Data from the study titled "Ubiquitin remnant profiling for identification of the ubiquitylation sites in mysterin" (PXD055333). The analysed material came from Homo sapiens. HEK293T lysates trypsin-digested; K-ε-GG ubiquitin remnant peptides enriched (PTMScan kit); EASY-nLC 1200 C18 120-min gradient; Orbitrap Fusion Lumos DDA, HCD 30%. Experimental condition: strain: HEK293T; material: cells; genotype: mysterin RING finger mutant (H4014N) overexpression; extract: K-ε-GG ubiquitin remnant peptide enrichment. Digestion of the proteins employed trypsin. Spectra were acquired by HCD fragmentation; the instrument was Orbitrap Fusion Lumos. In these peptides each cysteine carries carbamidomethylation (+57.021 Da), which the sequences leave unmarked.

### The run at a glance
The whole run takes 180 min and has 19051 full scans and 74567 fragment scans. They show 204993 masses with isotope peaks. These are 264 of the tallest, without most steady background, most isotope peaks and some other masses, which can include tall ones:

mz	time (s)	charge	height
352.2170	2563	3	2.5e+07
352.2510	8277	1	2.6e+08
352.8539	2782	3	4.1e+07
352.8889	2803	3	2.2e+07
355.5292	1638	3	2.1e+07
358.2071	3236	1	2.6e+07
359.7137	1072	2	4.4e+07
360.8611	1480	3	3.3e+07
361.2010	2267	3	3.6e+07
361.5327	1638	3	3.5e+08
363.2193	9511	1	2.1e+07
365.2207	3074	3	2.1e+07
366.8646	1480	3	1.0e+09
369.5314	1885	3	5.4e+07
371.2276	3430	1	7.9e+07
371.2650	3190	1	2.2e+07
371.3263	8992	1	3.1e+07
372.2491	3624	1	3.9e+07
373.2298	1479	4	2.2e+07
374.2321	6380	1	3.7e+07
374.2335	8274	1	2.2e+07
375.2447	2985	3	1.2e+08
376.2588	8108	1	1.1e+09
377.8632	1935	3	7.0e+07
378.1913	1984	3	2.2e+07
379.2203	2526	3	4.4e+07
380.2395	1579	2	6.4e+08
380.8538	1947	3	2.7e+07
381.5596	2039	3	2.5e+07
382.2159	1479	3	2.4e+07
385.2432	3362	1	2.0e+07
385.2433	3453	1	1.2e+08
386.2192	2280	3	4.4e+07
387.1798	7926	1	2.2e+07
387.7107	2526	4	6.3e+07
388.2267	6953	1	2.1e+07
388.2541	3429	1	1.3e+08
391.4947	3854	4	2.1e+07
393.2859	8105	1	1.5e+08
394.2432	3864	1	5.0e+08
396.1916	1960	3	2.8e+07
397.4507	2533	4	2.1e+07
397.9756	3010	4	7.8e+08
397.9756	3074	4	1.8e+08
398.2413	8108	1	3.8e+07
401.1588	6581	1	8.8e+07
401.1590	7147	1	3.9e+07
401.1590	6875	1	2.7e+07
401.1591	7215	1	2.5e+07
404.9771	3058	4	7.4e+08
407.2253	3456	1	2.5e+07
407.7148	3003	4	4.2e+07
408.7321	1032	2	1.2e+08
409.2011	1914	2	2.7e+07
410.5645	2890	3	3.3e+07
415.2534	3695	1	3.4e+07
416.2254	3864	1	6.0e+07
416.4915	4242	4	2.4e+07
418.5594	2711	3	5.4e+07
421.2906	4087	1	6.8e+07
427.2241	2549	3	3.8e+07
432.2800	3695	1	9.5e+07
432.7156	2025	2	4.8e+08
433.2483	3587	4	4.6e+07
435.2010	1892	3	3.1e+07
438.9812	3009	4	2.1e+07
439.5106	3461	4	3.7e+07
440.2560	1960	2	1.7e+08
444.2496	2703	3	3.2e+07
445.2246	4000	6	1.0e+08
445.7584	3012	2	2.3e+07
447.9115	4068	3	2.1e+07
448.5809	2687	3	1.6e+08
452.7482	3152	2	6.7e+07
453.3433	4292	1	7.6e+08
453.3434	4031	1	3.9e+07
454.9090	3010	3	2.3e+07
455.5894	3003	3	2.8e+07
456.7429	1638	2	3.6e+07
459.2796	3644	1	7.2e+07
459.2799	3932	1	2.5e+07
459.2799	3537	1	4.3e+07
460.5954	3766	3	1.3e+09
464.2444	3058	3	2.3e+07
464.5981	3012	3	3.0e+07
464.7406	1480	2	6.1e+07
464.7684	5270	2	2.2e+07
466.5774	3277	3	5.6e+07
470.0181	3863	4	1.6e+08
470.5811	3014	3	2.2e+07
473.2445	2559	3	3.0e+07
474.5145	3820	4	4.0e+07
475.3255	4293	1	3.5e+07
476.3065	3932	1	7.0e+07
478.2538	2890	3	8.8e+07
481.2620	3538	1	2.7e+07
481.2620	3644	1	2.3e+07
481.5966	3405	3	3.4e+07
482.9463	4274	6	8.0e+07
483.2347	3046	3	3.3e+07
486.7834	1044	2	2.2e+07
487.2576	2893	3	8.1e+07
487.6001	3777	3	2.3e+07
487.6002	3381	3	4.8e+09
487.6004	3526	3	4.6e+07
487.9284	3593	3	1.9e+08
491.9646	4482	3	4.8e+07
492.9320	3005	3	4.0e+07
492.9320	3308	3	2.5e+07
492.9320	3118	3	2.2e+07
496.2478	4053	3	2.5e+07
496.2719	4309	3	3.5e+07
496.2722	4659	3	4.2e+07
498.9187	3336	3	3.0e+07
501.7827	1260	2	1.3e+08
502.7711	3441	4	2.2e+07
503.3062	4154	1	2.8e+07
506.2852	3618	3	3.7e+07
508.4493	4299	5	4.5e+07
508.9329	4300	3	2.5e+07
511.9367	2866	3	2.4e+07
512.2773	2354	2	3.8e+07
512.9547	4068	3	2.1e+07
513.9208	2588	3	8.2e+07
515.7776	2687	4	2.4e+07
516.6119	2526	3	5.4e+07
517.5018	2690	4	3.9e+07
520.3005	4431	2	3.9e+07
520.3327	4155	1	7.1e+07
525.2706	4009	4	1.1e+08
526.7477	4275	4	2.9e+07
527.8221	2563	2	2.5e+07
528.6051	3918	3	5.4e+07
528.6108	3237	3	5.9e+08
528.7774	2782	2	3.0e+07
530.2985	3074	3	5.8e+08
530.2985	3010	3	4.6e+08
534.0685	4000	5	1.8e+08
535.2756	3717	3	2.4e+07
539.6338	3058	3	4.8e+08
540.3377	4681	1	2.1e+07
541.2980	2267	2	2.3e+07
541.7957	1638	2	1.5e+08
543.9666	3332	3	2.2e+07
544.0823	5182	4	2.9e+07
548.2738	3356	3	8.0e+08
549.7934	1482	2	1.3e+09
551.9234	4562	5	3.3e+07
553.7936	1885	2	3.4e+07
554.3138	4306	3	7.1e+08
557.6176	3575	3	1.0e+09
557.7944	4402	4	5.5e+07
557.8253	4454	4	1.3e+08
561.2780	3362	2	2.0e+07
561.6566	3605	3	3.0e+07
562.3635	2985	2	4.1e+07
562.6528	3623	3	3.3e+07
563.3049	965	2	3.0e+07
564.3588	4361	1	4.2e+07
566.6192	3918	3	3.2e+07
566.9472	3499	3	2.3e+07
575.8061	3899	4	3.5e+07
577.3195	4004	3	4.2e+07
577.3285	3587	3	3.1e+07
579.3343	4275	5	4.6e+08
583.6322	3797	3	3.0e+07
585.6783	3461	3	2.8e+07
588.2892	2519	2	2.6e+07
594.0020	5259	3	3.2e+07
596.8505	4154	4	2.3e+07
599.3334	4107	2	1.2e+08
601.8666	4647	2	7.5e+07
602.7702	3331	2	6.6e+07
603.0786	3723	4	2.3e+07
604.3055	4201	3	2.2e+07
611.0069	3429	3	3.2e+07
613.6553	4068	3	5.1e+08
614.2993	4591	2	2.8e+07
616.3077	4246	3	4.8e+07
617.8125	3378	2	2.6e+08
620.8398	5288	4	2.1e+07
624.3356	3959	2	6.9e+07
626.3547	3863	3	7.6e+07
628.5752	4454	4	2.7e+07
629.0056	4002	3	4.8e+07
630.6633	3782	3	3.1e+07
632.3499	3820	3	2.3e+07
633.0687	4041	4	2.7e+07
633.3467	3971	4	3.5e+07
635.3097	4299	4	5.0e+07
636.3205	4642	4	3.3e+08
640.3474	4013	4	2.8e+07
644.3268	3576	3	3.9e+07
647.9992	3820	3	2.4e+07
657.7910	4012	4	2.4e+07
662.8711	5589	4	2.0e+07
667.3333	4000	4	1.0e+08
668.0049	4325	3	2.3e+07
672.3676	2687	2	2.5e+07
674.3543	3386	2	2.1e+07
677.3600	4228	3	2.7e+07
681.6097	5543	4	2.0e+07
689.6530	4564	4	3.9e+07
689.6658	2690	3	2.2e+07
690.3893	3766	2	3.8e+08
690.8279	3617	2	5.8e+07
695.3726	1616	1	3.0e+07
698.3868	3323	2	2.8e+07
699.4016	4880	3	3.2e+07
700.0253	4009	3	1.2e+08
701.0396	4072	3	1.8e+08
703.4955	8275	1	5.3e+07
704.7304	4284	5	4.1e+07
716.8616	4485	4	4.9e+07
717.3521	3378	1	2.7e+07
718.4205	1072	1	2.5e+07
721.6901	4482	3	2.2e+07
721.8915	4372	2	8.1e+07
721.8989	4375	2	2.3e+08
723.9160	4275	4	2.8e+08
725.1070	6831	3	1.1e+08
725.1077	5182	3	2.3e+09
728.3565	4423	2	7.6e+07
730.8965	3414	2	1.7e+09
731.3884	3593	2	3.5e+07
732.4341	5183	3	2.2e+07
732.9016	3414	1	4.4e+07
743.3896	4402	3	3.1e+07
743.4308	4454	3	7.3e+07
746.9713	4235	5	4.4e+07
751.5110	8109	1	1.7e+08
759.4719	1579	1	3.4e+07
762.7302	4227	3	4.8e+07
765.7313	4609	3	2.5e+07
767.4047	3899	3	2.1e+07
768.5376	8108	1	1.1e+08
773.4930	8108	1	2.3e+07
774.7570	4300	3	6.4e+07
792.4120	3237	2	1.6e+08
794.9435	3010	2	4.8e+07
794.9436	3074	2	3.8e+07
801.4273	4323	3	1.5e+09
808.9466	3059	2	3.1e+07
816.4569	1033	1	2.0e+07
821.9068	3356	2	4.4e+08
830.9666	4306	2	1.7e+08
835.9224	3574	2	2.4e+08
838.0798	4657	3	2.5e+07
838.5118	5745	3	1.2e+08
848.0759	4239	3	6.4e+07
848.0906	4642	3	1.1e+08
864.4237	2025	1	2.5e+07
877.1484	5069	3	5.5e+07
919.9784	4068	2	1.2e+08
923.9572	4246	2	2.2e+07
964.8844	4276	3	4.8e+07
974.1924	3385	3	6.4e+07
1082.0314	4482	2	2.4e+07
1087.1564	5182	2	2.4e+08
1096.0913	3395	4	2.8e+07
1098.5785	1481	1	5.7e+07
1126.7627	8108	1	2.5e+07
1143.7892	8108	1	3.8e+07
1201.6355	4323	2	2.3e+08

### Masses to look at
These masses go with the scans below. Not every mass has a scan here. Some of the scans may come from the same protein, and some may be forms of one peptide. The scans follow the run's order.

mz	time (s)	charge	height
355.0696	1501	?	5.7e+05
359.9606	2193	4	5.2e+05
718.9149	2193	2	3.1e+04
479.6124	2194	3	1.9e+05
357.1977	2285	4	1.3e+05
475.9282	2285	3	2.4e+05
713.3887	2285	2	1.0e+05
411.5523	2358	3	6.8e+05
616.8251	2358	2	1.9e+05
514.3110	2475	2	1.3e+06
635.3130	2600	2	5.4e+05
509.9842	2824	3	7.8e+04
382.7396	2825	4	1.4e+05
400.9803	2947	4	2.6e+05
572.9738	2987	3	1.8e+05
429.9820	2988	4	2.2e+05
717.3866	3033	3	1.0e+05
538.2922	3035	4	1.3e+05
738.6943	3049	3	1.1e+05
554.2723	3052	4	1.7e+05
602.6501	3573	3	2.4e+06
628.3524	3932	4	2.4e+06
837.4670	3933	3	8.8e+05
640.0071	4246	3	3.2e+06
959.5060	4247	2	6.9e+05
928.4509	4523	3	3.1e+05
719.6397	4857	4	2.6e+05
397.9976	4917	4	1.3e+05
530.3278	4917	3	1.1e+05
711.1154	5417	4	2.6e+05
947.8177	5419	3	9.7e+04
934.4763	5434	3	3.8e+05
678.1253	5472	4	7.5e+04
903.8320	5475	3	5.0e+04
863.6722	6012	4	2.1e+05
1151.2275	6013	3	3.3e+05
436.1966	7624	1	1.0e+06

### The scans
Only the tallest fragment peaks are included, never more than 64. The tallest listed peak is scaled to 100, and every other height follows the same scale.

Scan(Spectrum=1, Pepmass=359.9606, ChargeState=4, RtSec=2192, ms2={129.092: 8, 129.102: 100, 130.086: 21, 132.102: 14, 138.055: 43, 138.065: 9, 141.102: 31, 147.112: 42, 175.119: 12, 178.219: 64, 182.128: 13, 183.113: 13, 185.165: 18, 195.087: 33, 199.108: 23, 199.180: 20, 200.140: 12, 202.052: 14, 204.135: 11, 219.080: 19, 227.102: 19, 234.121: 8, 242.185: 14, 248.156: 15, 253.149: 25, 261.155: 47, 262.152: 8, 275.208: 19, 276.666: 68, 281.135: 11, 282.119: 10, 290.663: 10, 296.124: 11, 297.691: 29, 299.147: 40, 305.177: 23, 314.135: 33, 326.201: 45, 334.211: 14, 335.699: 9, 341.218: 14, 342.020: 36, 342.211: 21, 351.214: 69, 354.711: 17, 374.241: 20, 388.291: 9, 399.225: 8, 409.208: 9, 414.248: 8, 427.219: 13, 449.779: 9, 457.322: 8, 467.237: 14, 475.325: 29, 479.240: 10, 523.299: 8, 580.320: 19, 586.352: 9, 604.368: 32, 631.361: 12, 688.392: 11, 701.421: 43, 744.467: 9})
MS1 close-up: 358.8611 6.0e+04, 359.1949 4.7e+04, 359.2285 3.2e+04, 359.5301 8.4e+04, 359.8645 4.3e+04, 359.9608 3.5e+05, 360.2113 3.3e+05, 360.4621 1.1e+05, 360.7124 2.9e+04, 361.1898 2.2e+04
Suggested sequence: HGSK[GG]LVPESLKK
Estimated confidence: very strong
Protein: Spartin (SPART, Q8N0X7)
Identified fragments: y_1 +K (147.112); y_2 +K (275.208); y_3 +L (388.291); y_4 +S (475.325); y_5 +E (604.368); y_6 +P (701.421); y_6^2+ (351.214); b_2 +HG (195.087); b_3 +S (282.119); y_1-18 (129.102); y_1-17 (130.086); y_5-18 (586.352); y_6-18^2+ (342.211); internal PES-18 (296.124); internal PES (314.135); internal PESL (427.219)

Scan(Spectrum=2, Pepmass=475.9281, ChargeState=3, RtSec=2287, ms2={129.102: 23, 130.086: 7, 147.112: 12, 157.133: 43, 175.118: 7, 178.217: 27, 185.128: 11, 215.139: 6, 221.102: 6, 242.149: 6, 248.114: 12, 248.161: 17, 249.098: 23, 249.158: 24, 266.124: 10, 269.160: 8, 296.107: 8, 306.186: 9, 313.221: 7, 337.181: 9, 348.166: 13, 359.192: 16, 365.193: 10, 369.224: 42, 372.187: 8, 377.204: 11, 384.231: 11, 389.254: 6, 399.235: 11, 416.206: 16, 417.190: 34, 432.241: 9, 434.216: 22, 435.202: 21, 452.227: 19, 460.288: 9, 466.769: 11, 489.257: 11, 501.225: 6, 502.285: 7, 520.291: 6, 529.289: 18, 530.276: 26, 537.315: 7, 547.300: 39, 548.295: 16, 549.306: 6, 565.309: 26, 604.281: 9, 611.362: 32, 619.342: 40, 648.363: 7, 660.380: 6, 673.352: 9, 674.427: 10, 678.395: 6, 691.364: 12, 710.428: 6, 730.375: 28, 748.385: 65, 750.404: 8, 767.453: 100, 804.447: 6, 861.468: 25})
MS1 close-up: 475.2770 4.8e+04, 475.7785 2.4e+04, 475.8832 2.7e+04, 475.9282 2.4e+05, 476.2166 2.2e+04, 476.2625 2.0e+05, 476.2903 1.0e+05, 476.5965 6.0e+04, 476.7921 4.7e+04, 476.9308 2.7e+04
Suggested sequence: QHVSIIEK[GG]ETK
Estimated confidence: very strong
Protein: Lanosterol 14-alpha demethylase (CYP51A1, Q16850)
Identified fragments: y_1 +K (147.112); y_2 +T (248.161); y_3 +E (377.204); y_4 +K[GG] (619.342); y_5 +E (748.385); y_6 +I (861.468); b_2 +QH (266.124); b_3 +V (365.193); b_4 +S (452.227); b_5 +I (565.309); b_6 +I (678.395); y_1-18 (129.102); y_1-17 (130.086); y_3-18 (359.192); y_5-18 (730.375); b_2-18 (248.114); b_2-17 (249.098); b_3-17 (348.166); b_4-18 (434.216); b_4-17 (435.202); b_5-18 (547.300); b_6-18 (660.380); a_5 (537.315)

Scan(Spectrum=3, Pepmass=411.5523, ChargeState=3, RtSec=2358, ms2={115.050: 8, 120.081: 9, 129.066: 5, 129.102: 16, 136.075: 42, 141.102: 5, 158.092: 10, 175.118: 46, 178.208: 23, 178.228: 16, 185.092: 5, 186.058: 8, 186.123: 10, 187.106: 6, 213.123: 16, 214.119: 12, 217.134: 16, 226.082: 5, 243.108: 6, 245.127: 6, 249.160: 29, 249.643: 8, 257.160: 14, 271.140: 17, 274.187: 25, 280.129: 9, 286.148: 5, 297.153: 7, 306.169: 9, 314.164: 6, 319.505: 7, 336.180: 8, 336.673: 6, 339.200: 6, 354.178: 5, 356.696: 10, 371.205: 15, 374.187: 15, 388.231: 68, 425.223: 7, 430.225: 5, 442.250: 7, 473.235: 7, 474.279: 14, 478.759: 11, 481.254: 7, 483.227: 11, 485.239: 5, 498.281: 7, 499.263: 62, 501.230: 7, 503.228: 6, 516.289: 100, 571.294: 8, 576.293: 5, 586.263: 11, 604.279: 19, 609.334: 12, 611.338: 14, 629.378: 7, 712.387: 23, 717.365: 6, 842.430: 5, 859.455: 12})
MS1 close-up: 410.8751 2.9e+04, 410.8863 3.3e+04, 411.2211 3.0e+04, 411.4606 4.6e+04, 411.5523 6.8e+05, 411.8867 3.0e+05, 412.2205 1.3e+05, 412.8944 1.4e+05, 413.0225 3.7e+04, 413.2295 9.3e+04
Suggested sequence: MK[GG]ETLQNVR
Estimated confidence: very strong
Protein: Spartin (SPART, Q8N0X7)
Identified fragments: y_1 +R (175.118); y_2 +V (274.187); y_3 +N (388.231); y_4 +Q (516.289); y_5 +L (629.378); y_7 +ET (859.455); b_2 +MK[GG] (374.187); b_3 +E (503.228); b_4 +T (604.279); b_5 +L (717.365); y_1-17 (158.092); y_2-17 (257.160); y_3-17 (371.205); y_4-18 (498.281); y_4-17 (499.263); y_7-17 (842.430); b_3-18^2+ (243.108); b_4-18 (586.263); internal NV-28 (186.123); internal NV (214.119); internal K[GG]ET (473.235)

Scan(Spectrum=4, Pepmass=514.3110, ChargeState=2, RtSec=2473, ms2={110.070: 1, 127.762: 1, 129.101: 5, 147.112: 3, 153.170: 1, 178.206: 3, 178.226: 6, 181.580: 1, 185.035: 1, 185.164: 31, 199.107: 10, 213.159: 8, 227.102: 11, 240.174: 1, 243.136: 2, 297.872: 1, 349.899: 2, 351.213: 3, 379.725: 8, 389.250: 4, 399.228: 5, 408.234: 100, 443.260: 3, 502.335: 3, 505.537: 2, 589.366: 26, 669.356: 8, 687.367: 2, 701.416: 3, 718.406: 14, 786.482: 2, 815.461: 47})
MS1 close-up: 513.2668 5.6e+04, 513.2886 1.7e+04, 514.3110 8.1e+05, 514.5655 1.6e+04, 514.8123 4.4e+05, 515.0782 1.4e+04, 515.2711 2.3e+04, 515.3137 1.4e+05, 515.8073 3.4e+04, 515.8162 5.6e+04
Suggested sequence: LVPESLK[GG]K
Estimated confidence: very strong
Protein: Spartin (SPART, Q8N0X7)
Identified fragments: y_1 +K (147.112); y_2 +K[GG] (389.250); y_3 +L (502.335); y_4 +S (589.366); y_5 +E (718.406); y_6 +P (815.461); y_6^2+ (408.234); b_2 +LV (213.159); y_1-18 (129.101); y_6-18^2+ (399.228); a_2 (185.164); internal PE-28 (199.107); internal PE (227.102); internal SLK[GG] (443.260); internal PESLK[GG] (669.356)

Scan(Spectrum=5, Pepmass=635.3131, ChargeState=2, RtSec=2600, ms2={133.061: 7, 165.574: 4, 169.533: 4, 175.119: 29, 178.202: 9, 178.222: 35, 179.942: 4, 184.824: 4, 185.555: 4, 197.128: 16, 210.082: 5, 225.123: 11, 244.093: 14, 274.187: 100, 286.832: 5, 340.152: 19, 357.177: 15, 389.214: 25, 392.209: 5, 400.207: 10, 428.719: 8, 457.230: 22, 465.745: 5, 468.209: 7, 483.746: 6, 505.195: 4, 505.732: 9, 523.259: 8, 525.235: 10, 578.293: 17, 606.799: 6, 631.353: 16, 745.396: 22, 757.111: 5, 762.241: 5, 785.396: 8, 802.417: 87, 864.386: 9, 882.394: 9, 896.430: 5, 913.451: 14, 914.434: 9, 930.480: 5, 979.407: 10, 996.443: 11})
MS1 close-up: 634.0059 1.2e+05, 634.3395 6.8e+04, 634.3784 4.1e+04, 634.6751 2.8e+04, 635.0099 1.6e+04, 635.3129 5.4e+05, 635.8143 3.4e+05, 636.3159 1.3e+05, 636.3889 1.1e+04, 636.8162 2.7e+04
Suggested sequence: [Gln->pyro-Glu]-QLDQGNK[GG]DVR
Estimated confidence: very strong
Protein: Spartin (SPART, Q8N0X7)
Identified fragments: y_1 +R (175.119); y_2 +V (274.187); y_3 +D (389.214); y_4 +K[GG] (631.353); y_5 +N (745.396); y_6 +G (802.417); y_7 +Q (930.480); y_7^2+ (465.745); y_8^2+ +D (523.259); b_2 +[Gln->pyro-Glu]-QL (225.123); b_3 +D (340.152); b_4 +Q (468.209); b_5 +G (525.235); b_8 +NK[GG]D (996.443); y_6-17 (785.396); y_7-17 (913.451); y_7-17^2+ (457.230); b_7-17 (864.386); b_8-17 (979.407); a_2 (197.128); internal DQ (244.093); internal LDQ (357.177)

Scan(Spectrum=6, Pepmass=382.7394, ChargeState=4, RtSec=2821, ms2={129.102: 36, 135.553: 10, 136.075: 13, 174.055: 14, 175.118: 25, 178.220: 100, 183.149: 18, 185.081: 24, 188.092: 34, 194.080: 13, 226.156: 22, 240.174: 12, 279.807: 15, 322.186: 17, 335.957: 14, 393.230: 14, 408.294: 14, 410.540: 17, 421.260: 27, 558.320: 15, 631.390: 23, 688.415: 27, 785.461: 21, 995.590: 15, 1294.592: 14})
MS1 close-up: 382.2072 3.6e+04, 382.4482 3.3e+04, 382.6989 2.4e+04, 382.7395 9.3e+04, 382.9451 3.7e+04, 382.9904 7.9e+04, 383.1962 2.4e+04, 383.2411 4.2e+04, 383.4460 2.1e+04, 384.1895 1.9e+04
Suggested sequence: LPPPKPLPGTLK[GG]R
Estimated confidence: strong
Protein: Disintegrin and metalloproteinase domain-containing protein 10 (ADAM10, O14672)
Identified fragments: y_1 +R (175.118); y_4 +TLK[GG] (631.390); y_5 +G (688.415); y_6 +P (785.461); y_6^2+ (393.230); y_8 +PL (995.590); a_2 (183.149)

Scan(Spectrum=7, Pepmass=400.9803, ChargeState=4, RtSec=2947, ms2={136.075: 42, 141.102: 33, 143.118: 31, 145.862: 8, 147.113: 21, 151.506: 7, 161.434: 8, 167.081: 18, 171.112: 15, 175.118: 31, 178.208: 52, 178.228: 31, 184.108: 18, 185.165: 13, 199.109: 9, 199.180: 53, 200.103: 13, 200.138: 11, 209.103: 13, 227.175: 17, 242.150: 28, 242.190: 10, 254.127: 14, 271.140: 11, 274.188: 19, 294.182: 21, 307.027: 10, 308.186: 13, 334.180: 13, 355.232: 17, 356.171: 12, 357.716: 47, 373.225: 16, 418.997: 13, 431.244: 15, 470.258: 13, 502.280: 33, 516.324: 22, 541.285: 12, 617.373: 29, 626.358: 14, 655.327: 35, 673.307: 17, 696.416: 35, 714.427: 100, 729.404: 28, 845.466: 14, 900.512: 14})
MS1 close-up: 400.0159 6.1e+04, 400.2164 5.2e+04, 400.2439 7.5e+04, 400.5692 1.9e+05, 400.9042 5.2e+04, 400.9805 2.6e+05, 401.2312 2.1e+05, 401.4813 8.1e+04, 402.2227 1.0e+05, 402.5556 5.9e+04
Suggested sequence: KMLK[GG]SGLNIAHFK
Estimated confidence: weak
Other contenders: K[GG]MLKSGLNIAHFK (weak)
The fragments leave the site open.
Protein: Lanosterol 14-alpha demethylase (CYP51A1, Q16850)
Identified fragments (first sequence): y_1 +K (147.113); y_2 +F (294.182); y_3 +H (431.244); y_4 +A (502.280); y_6 +NI (729.404); b_3 +KML (373.225); b_4^2+ +K[GG] (308.186)

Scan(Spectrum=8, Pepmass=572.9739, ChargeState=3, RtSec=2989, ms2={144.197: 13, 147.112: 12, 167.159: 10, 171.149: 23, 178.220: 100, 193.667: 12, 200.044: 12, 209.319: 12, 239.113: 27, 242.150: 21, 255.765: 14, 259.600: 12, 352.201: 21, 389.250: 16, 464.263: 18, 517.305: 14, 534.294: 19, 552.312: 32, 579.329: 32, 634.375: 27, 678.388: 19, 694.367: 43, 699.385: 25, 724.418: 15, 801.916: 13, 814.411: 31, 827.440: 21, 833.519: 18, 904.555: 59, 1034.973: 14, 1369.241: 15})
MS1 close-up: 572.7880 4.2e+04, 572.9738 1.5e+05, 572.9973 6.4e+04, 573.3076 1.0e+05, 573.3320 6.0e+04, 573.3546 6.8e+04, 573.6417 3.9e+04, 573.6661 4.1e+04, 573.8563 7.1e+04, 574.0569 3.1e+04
Suggested sequence: VVQHLGPATDFYK[GG]K
Estimated confidence: very strong
Protein: Protein transport protein Sec24B (SEC24B, O95487)
Identified fragments: y_1 +K (147.112); y_2 +K[GG] (389.250); y_3 +Y (552.312); y_4 +F (699.385); y_5 +D (814.411); b_4 (464.263); b_6 +LG (634.375); a_2 (171.149)

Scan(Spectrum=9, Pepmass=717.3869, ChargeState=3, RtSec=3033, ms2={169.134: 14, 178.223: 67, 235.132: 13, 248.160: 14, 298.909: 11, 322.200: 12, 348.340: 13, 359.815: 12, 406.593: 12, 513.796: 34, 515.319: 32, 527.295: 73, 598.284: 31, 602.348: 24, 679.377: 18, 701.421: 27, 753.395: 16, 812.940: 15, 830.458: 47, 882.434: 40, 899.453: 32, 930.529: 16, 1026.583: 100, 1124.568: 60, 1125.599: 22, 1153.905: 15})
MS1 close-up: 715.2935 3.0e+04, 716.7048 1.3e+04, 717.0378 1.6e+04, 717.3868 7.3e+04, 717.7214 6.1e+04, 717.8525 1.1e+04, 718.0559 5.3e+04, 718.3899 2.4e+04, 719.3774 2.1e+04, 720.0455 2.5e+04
Suggested sequence: ERIQPEEK[GG]PVEVSPAVTK
Estimated confidence: very strong
Protein: Spartin (SPART, Q8N0X7)
Identified fragments: y_2 +TK (248.160); y_5 +PAV (515.319); y_6 +S (602.348); y_7 +V (701.421); y_8 +E (830.458); y_10 +PV (1026.583); y_10^2+ (513.796); b_4 (527.295); b_6 +PE (753.395); b_7 +E (882.434); b_8 +K[GG] (1124.568); internal PEEK[GG] (598.284)

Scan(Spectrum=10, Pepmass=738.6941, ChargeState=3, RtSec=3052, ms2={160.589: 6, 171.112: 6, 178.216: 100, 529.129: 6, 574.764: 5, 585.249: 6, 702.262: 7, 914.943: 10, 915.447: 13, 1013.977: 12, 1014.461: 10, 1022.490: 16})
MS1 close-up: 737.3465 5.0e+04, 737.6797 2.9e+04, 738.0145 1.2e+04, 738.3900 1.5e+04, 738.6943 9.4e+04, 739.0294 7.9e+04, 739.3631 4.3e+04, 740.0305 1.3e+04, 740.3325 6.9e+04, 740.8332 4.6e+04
Suggested sequence: GLNTDELGQK[GG]EEAKNYYK
Estimated confidence: weak
Other contenders: GLNTDELGQKEEAK[GG]NYYK (very weak)
The fragments leave the site open.
Protein: Spartin (SPART, Q8N0X7), if the peptide is right
Identified fragments (first sequence): y_7 (915.447); y_14^2+ (914.943); y_16^2+ +NT (1022.490); b_2 +GL (171.112); y_16-17^2+ (1013.977)

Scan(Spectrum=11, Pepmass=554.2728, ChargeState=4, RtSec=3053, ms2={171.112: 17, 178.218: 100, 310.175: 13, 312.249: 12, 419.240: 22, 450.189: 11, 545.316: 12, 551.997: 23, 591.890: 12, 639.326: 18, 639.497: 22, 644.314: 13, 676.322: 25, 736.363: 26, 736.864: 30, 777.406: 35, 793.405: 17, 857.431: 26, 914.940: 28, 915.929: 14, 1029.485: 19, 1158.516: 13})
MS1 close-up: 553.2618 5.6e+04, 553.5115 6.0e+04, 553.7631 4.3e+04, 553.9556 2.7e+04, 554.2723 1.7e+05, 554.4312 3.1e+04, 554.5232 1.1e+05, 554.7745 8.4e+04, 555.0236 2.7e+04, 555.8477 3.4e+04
Suggested sequence: GLNTDELGQKEEAK[GG]NYYK
Estimated confidence: weak
Other contenders: GLNTDELGQK[GG]EEAKNYYK (very weak)
The fragments leave the site open.
Protein: Spartin (SPART, Q8N0X7)
Identified fragments (first sequence): y_2 +YK (310.175); y_7 (1029.485); y_11^2+ (736.363); y_13^2+ +EL (857.431); y_14^2+ +D (914.940); b_2 +GL (171.112); y_11^2+ M+1 (736.864)

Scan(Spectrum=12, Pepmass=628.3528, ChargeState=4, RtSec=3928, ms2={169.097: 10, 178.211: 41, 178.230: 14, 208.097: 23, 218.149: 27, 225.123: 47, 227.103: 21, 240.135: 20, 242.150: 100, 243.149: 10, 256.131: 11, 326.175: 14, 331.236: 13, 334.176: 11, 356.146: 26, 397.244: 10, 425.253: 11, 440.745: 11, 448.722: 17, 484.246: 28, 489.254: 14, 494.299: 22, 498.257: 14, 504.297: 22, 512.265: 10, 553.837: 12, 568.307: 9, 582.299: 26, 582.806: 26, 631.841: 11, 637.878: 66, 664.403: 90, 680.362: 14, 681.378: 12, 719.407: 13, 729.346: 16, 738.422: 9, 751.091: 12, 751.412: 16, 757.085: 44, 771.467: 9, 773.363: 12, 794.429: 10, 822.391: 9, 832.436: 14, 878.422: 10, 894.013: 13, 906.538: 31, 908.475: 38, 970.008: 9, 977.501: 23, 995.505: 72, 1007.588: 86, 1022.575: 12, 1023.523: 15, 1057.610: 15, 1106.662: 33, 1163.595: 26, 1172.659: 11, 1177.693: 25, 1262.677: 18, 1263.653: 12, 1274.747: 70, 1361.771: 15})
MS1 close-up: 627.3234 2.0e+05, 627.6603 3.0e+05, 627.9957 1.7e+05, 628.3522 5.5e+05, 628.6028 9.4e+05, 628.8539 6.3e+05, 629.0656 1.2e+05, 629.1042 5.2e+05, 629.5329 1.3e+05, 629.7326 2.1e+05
Suggested sequence: IQPEEKPVEVSPAVTK[GG]GLYIAK
Estimated confidence: very strong
Protein: Spartin (SPART, Q8N0X7)
Identified fragments: y_2 +AK (218.149); y_3 +I (331.236); y_4 +Y (494.299); y_6 +GL (664.403); y_7 +K[GG] (906.538); y_8 +T (1007.588); y_8^2+ (504.297); y_9 +V (1106.662); y_9^2+ (553.837); y_10 +A (1177.693); y_11 +P (1274.747); y_11^2+ (637.878); y_12 +S (1361.771); y_20^3+ (757.085); b_2 +IQ (242.150); b_2-17 (225.123); b_15-17^2+ (794.429); internal PA (169.097); internal PE (227.103); internal SPA (256.131); internal GLY (334.176); internal PEE (356.146); internal PEEKPV (680.362)

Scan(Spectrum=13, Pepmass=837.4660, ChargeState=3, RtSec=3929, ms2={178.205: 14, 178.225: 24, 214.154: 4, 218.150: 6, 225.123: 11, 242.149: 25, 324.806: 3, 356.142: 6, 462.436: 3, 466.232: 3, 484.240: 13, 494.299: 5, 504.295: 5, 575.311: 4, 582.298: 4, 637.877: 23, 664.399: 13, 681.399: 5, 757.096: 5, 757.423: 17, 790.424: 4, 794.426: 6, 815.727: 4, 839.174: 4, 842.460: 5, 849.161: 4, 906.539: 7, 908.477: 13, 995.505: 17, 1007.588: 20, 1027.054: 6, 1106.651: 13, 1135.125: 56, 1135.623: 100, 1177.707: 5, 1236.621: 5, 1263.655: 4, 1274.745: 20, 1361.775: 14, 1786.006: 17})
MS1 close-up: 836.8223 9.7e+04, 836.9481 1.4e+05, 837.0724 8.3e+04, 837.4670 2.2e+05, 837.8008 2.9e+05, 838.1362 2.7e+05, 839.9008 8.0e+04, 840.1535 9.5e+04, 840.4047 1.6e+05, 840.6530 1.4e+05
The same neutral mass as scan 12, in a different charge state and at about the same time. Shared peaks include scan 12's y_7, y_8, y_8^2+, y_9, y_10, y_11, y_11^2+ and y_12.
Suggested sequence: IQPEEKPVEVSPAVTK[GG]GLYIAK
Estimated confidence: very strong
Protein: Spartin (SPART, Q8N0X7)
Identified fragments: y_2 +AK (218.150); y_4 +YI (494.299); y_6 +GL (664.399); y_7 +K[GG] (906.539); y_8 +T (1007.588); y_8^2+ (504.295); y_9 +V (1106.651); y_10 +A (1177.707); y_11 +P (1274.745); y_11^2+ (637.877); y_12 +S (1361.775); y_12^2+ (681.399); y_16 (1786.006); y_20^2+ (1135.125); b_2 +IQ (242.149); b_10^2+ (575.311); b_2-17 (225.123); b_15-17^2+ (794.426); a_2 (214.154); internal PEEK (484.240); y_20^2+ M+1 (1135.623)

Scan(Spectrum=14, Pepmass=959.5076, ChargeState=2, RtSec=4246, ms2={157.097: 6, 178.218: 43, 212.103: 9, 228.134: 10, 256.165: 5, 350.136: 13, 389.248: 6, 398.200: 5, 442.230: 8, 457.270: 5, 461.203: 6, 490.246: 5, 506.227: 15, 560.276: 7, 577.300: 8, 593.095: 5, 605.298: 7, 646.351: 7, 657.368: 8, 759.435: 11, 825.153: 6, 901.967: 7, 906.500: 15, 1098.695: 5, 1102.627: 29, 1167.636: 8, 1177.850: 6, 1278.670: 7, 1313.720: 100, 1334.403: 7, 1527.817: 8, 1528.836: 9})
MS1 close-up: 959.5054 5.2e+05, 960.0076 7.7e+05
Suggested sequence: GVAYDVPNPVFLEQK[GG]K
Estimated confidence: very strong
Protein: Lanosterol 14-alpha demethylase (CYP51A1, Q16850)
Identified fragments: y_2 +K[GG]K (389.248); y_4 +EQ (646.351); y_5 +L (759.435); y_6 +F (906.500); y_8 +PV (1102.627); y_10 +PN (1313.720); y_10^2+ (657.368); y_12 +DV (1527.817); b_2 +GV (157.097); b_3 +A (228.134); b_5 +YD (506.227); b_6 +V (605.298); a_6 (577.300); internal PN (212.103); internal AYD (350.136)

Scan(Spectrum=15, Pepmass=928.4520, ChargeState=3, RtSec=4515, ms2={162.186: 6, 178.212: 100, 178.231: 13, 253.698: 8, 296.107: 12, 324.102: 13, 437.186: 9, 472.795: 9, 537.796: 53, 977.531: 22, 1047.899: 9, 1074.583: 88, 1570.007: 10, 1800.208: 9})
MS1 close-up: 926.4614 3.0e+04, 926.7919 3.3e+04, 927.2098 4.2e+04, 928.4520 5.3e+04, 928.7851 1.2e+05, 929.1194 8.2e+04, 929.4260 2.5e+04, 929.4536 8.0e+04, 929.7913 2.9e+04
Suggested sequence: CYLEQK[GG]TVCGENLPPLTYDQLK
Estimated confidence: weak
Protein: Lanosterol 14-alpha demethylase (CYP51A1, Q16850), if the peptide is right
Identified fragments: y_8 (977.531); y_9 +P (1074.583); y_9^2+ (537.796); b_2 +CY (324.102); b_3 +L (437.186); a_2 (296.107)

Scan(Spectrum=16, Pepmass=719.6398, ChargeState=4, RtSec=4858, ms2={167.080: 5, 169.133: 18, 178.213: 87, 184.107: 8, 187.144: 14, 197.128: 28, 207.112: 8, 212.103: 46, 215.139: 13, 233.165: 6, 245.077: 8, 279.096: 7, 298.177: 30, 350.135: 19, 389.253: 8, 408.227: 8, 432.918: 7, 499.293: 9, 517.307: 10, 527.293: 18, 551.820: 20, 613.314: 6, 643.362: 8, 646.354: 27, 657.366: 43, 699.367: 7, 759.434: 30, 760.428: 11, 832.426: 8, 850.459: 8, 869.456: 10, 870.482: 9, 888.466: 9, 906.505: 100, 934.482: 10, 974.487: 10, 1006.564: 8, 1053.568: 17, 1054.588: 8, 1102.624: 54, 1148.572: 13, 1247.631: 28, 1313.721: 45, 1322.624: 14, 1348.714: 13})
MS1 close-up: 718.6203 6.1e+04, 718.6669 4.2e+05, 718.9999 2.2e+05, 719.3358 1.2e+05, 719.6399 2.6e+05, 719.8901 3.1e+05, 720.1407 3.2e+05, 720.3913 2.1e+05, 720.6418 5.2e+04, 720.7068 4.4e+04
Suggested sequence: LTTPVFGK[GG]GVAYDVPNPVFLEQK[GG]K
Estimated confidence: very weak
Protein: Lanosterol 14-alpha demethylase (CYP51A1, Q16850), if the peptide is right
Identified fragments: y_2 +K[GG]K (389.253); y_3 +Q (517.307); y_4 +E (646.354); y_5 +L (759.434); y_6 +F (906.505); y_8 +PV (1102.624); y_8^2+ (551.820); y_10 +PN (1313.721); y_10^2+ (657.366); b_2 +LT (215.139); b_12 (1348.714); b_2-18 (197.128); b_3-18 (298.177); a_2 (187.144); internal PN-28 (184.107); internal PN (212.103); internal YD (279.096); internal AYD (350.135); internal VPNP (408.227)

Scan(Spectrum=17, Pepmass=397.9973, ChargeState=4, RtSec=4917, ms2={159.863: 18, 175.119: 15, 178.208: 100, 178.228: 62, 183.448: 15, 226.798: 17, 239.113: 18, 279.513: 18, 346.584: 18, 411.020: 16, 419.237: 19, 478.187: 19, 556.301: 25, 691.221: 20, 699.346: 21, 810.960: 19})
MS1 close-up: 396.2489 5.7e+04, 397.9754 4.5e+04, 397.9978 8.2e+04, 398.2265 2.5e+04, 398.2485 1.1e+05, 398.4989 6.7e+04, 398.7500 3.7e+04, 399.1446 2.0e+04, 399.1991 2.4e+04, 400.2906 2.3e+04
Suggested sequence: AK[GG]LPLGLLLHPFR
Estimated confidence: strong
Protein: Protein transport protein Sec24B (SEC24B, O95487)
Identified fragments: y_1 +R (175.119); y_3 +PF (419.237); y_4 +H (556.301)

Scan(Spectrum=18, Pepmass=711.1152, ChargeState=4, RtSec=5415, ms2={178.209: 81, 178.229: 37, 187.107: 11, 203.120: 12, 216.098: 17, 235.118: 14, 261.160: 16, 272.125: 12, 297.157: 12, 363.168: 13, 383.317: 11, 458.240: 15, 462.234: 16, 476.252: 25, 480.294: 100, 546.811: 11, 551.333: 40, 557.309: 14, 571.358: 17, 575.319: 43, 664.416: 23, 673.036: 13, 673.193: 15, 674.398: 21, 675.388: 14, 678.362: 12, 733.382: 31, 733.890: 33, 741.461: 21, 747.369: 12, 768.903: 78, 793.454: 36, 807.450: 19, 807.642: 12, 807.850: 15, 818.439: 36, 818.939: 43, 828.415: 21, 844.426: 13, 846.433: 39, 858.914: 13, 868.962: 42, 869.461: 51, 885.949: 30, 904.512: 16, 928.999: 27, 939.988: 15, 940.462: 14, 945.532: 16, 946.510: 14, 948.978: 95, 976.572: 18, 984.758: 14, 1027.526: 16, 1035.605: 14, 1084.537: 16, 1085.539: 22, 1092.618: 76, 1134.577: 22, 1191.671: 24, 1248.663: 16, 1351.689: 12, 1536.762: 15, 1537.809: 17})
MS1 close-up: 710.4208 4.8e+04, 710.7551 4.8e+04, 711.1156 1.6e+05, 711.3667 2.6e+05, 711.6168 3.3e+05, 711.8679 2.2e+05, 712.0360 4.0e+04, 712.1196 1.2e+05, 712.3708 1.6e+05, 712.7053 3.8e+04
Suggested sequence: VSQFLVDGVCTVANCVGK[GG]ELAPHVK
Estimated confidence: very strong
Protein: Spartin (SPART, Q8N0X7)
Identified fragments: y_4 (480.294); y_5 +A (551.333); y_6 +L (664.416); y_7 +E (793.454); y_8 +K[GG] (1035.605); y_9 +G (1092.618); y_9^2+ (546.811); y_10 +V (1191.671); y_12^2+ +NC (733.382); y_13^2+ +A (768.903); y_14^2+ +V (818.439); y_15^2+ +T (868.962); y_16^2+ +C (948.978); y_19^2+ +DGV (1084.537); b_2 +VS (187.107); b_4 +QF (462.234); b_5 +L (575.319); b_6 +V (674.398); b_8 +DG (846.433); y_16-17^2+ (940.462); b_3-18 (297.157); b_5-18 (557.309); b_8-18 (828.415); internal SQ (216.098); internal PH (235.118); internal FL (261.160); internal VDG (272.125); internal SQF (363.168); internal SQFL (476.252); y_12^2+ M+1 (733.890); y_14^2+ M+1 (818.939); y_15^2+ M+1 (869.461)

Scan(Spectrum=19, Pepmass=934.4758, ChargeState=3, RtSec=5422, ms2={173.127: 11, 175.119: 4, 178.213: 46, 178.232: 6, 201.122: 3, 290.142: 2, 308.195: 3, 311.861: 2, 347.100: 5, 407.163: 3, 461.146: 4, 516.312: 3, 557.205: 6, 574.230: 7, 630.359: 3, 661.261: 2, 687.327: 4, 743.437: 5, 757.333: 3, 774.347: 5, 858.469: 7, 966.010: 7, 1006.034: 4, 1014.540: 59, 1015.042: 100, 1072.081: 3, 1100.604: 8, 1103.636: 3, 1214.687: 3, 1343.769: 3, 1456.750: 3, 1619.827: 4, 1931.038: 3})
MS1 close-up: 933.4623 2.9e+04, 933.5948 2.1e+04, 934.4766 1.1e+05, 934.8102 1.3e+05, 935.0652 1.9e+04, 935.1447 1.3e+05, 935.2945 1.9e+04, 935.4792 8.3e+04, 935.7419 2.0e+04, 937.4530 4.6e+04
Suggested sequence: TVCGENLPPLTYDQLK[GG]DLNLLDR
Estimated confidence: very strong
Protein: Lanosterol 14-alpha demethylase (CYP51A1, Q16850)
Identified fragments: y_1 +R (175.119); y_2 +D (290.142); y_4 +LL (516.312); y_5 +N (630.359); y_6 +L (743.437); y_7 +D (858.469); y_8 +K[GG] (1100.604); y_11 +DQL (1456.750); y_12 +Y (1619.827); y_15 +PLT (1931.038); y_15^2+ (966.010); y_16^2+ +P (1014.540); b_2 +TV (201.122); b_6 (661.261); b_7 +L (774.347); y_16-17^2+ (1006.034); a_2 (173.127); internal LPP (308.195); internal CGE (347.100); internal CGEN (461.146); y_16^2+ M+1 (1015.042)

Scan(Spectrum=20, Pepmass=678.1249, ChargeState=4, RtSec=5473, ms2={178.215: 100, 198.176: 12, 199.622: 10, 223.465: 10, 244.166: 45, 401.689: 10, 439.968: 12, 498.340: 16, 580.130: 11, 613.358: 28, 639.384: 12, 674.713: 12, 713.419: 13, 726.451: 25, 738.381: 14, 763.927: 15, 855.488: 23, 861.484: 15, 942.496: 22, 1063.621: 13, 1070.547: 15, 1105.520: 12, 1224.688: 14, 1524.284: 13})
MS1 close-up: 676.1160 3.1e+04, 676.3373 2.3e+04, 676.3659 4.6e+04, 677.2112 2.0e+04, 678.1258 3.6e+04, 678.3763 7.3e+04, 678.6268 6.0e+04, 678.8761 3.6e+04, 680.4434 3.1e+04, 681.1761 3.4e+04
Suggested sequence: TRLEILEK[GG]GLATSLQNDLQEVPK
Estimated confidence: strong
Protein: Spartin (SPART, Q8N0X7)
Identified fragments: y_2 +PK (244.166); y_6 (713.419); y_8 +ND (942.496); y_9 +Q (1070.547); b_5 (613.358); b_6 +L (726.451); b_7 +E (855.488); b_13^2+ (763.927)

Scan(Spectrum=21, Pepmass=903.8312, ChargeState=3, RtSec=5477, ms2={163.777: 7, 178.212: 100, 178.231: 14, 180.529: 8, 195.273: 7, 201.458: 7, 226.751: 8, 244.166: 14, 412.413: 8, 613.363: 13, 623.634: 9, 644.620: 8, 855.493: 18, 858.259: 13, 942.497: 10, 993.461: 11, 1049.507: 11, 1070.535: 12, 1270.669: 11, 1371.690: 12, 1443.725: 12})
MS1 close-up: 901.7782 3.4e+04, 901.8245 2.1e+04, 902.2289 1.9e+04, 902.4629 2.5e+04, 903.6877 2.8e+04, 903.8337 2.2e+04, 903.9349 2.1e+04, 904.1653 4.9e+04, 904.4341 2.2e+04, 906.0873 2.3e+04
Same neutral mass as scan 20, at another charge and at about the same time. The peaks in common include scan 20's b_5, b_7, y_2, y_8 and y_9.
Suggested sequence: TRLEILEK[GG]GLATSLQNDLQEVPK
Estimated confidence: strong
Protein: Spartin (SPART, Q8N0X7)
Identified fragments: y_2 +PK (244.166); y_8 (942.497); y_9 +Q (1070.535); y_11 +SL (1270.669); y_12 +T (1371.690); b_5 (613.363); b_7 +LE (855.493)

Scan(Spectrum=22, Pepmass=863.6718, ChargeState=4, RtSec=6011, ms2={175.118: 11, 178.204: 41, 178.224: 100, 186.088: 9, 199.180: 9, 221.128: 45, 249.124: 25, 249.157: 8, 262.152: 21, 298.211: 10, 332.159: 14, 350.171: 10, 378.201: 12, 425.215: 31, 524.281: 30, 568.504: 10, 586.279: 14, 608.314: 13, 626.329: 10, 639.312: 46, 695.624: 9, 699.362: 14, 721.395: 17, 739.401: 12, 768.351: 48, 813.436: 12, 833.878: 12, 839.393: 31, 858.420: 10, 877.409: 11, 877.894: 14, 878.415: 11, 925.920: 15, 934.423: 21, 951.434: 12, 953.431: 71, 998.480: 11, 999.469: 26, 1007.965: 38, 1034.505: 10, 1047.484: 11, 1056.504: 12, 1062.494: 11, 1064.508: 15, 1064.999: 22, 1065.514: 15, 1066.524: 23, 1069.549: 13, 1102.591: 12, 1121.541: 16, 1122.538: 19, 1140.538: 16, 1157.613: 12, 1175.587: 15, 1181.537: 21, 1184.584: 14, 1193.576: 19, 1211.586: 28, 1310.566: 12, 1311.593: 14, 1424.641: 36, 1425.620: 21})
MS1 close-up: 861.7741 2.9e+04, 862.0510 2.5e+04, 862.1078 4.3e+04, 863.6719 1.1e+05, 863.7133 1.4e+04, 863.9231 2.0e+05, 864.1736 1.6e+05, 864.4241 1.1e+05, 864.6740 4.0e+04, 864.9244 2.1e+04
Suggested sequence: TFTYLLGSDAAALLFNSK[GG]NEDLNAEDVYSR
Estimated confidence: very strong
Protein: Lanosterol 14-alpha demethylase (CYP51A1, Q16850)
Identified fragments: y_1 +R (175.118); y_2 +S (262.152); y_3 +Y (425.215); y_4 +V (524.281); y_5 +D (639.312); y_6 +E (768.351); y_7 +A (839.393); y_8 +N (953.431); y_9 +L (1066.524); y_10 +D (1181.537); y_11 +E (1310.566); y_12 +N (1424.641); y_13^2+ +K[GG] (833.878); y_14^2+ +S (877.409); y_15^2+ +N (934.423); y_16^2+ +F (1007.965); y_17^2+ +L (1064.508); b_2 +TF (249.124); b_3 +T (350.171); b_5 +YL (626.329); b_6 +L (739.401); b_9 +GSD (998.480); b_11 +AA (1140.538); b_12 +A (1211.586); b_21^2+ (1193.576); y_15-17^2+ (925.920); b_3-18 (332.159); b_5-18 (608.314); b_6-18 (721.395); b_11-18 (1122.538); b_21-18^2+ (1184.584); a_2 (221.128); internal NA (186.088); internal ALL (298.211); internal TYL (378.201)

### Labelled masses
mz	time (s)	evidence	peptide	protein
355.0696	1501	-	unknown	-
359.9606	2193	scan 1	HGSK[GG]LVPESLKK	SPART
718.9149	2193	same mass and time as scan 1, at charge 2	HGSK[GG]LVPESLKK	SPART
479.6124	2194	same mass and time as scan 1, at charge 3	HGSK[GG]LVPESLKK	SPART
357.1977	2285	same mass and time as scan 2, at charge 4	QHVSIIEK[GG]ETK	CYP51A1
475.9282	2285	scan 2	QHVSIIEK[GG]ETK	CYP51A1
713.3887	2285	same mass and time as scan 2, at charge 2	QHVSIIEK[GG]ETK	CYP51A1
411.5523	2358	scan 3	MK[GG]ETLQNVR	SPART
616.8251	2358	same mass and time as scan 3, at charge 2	MK[GG]ETLQNVR	SPART
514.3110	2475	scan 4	LVPESLK[GG]K	SPART
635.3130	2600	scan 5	[Gln->pyro-Glu]-QLDQGNK[GG]DVR	SPART
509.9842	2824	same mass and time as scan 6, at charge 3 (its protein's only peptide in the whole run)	LPPPKPLPGTLK[GG]R	ADAM10 (rests on one peptide)
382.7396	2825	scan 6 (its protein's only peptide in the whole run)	LPPPKPLPGTLK[GG]R	ADAM10 (rests on one peptide)
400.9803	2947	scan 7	KMLK[GG]SGLNIAHFK (site uncertain)	CYP51A1
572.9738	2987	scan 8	VVQHLGPATDFYK[GG]K	SEC24B
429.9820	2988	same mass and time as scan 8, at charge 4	VVQHLGPATDFYK[GG]K	SEC24B
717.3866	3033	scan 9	ERIQPEEK[GG]PVEVSPAVTK	SPART
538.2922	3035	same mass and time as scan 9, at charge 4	ERIQPEEK[GG]PVEVSPAVTK	SPART
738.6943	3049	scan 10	GLNTDELGQK[GG]EEAKNYYK (only a guess)	SPART, if the peptide is right
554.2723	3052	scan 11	GLNTDELGQKEEAK[GG]NYYK (site uncertain)	SPART
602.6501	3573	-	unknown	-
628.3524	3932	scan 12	IQPEEKPVEVSPAVTK[GG]GLYIAK	SPART
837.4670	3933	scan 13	IQPEEKPVEVSPAVTK[GG]GLYIAK	SPART
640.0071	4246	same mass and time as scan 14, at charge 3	GVAYDVPNPVFLEQK[GG]K	CYP51A1
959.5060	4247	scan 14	GVAYDVPNPVFLEQK[GG]K	CYP51A1
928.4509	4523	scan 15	CYLEQK[GG]TVCGENLPPLTYDQLK (uncertain)	CYP51A1, if the peptide is right
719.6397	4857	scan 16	LTTPVFGK[GG]GVAYDVPNPVFLEQK[GG]K (only a guess)	CYP51A1, if the peptide is right
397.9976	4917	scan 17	AK[GG]LPLGLLLHPFR	SEC24B
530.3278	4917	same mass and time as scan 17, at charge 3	AK[GG]LPLGLLLHPFR	SEC24B
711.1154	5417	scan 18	VSQFLVDGVCTVANCVGK[GG]ELAPHVK	SPART
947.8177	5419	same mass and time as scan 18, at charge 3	VSQFLVDGVCTVANCVGK[GG]ELAPHVK	SPART
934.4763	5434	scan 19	TVCGENLPPLTYDQLK[GG]DLNLLDR	CYP51A1
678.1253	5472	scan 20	TRLEILEK[GG]GLATSLQNDLQEVPK	SPART
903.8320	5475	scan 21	TRLEILEK[GG]GLATSLQNDLQEVPK	SPART
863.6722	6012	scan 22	TFTYLLGSDAAALLFNSK[GG]NEDLNAEDVYSR	CYP51A1
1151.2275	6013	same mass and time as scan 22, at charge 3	TFTYLLGSDAAALLFNSK[GG]NEDLNAEDVYSR	CYP51A1
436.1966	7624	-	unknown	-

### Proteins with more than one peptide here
- Scans 1, 3, 4, 5, 9, 11, 12, 13, 18, 20 and 21: 9 peptides of Spartin (SPART, Q8N0X7). These scans cover residues 30-47, 81-112, 371-380, 458-481, 490-514 and 516-527 of its 666 residues. Scan 10 may belong here too.
- Scans 2, 7, 14, 19 and 22: 5 peptides of Lanosterol 14-alpha demethylase (CYP51A1, Q16850). These scans cover residues 110-139, 148-186 and 349-371 of its 509 residues. Scans 15 and 16 may belong here too.
- Scans 8 and 17: 2 peptides of Protein transport protein Sec24B (SEC24B, O95487). These scans cover residues 577-589 and 837-850 of its 1268 residues.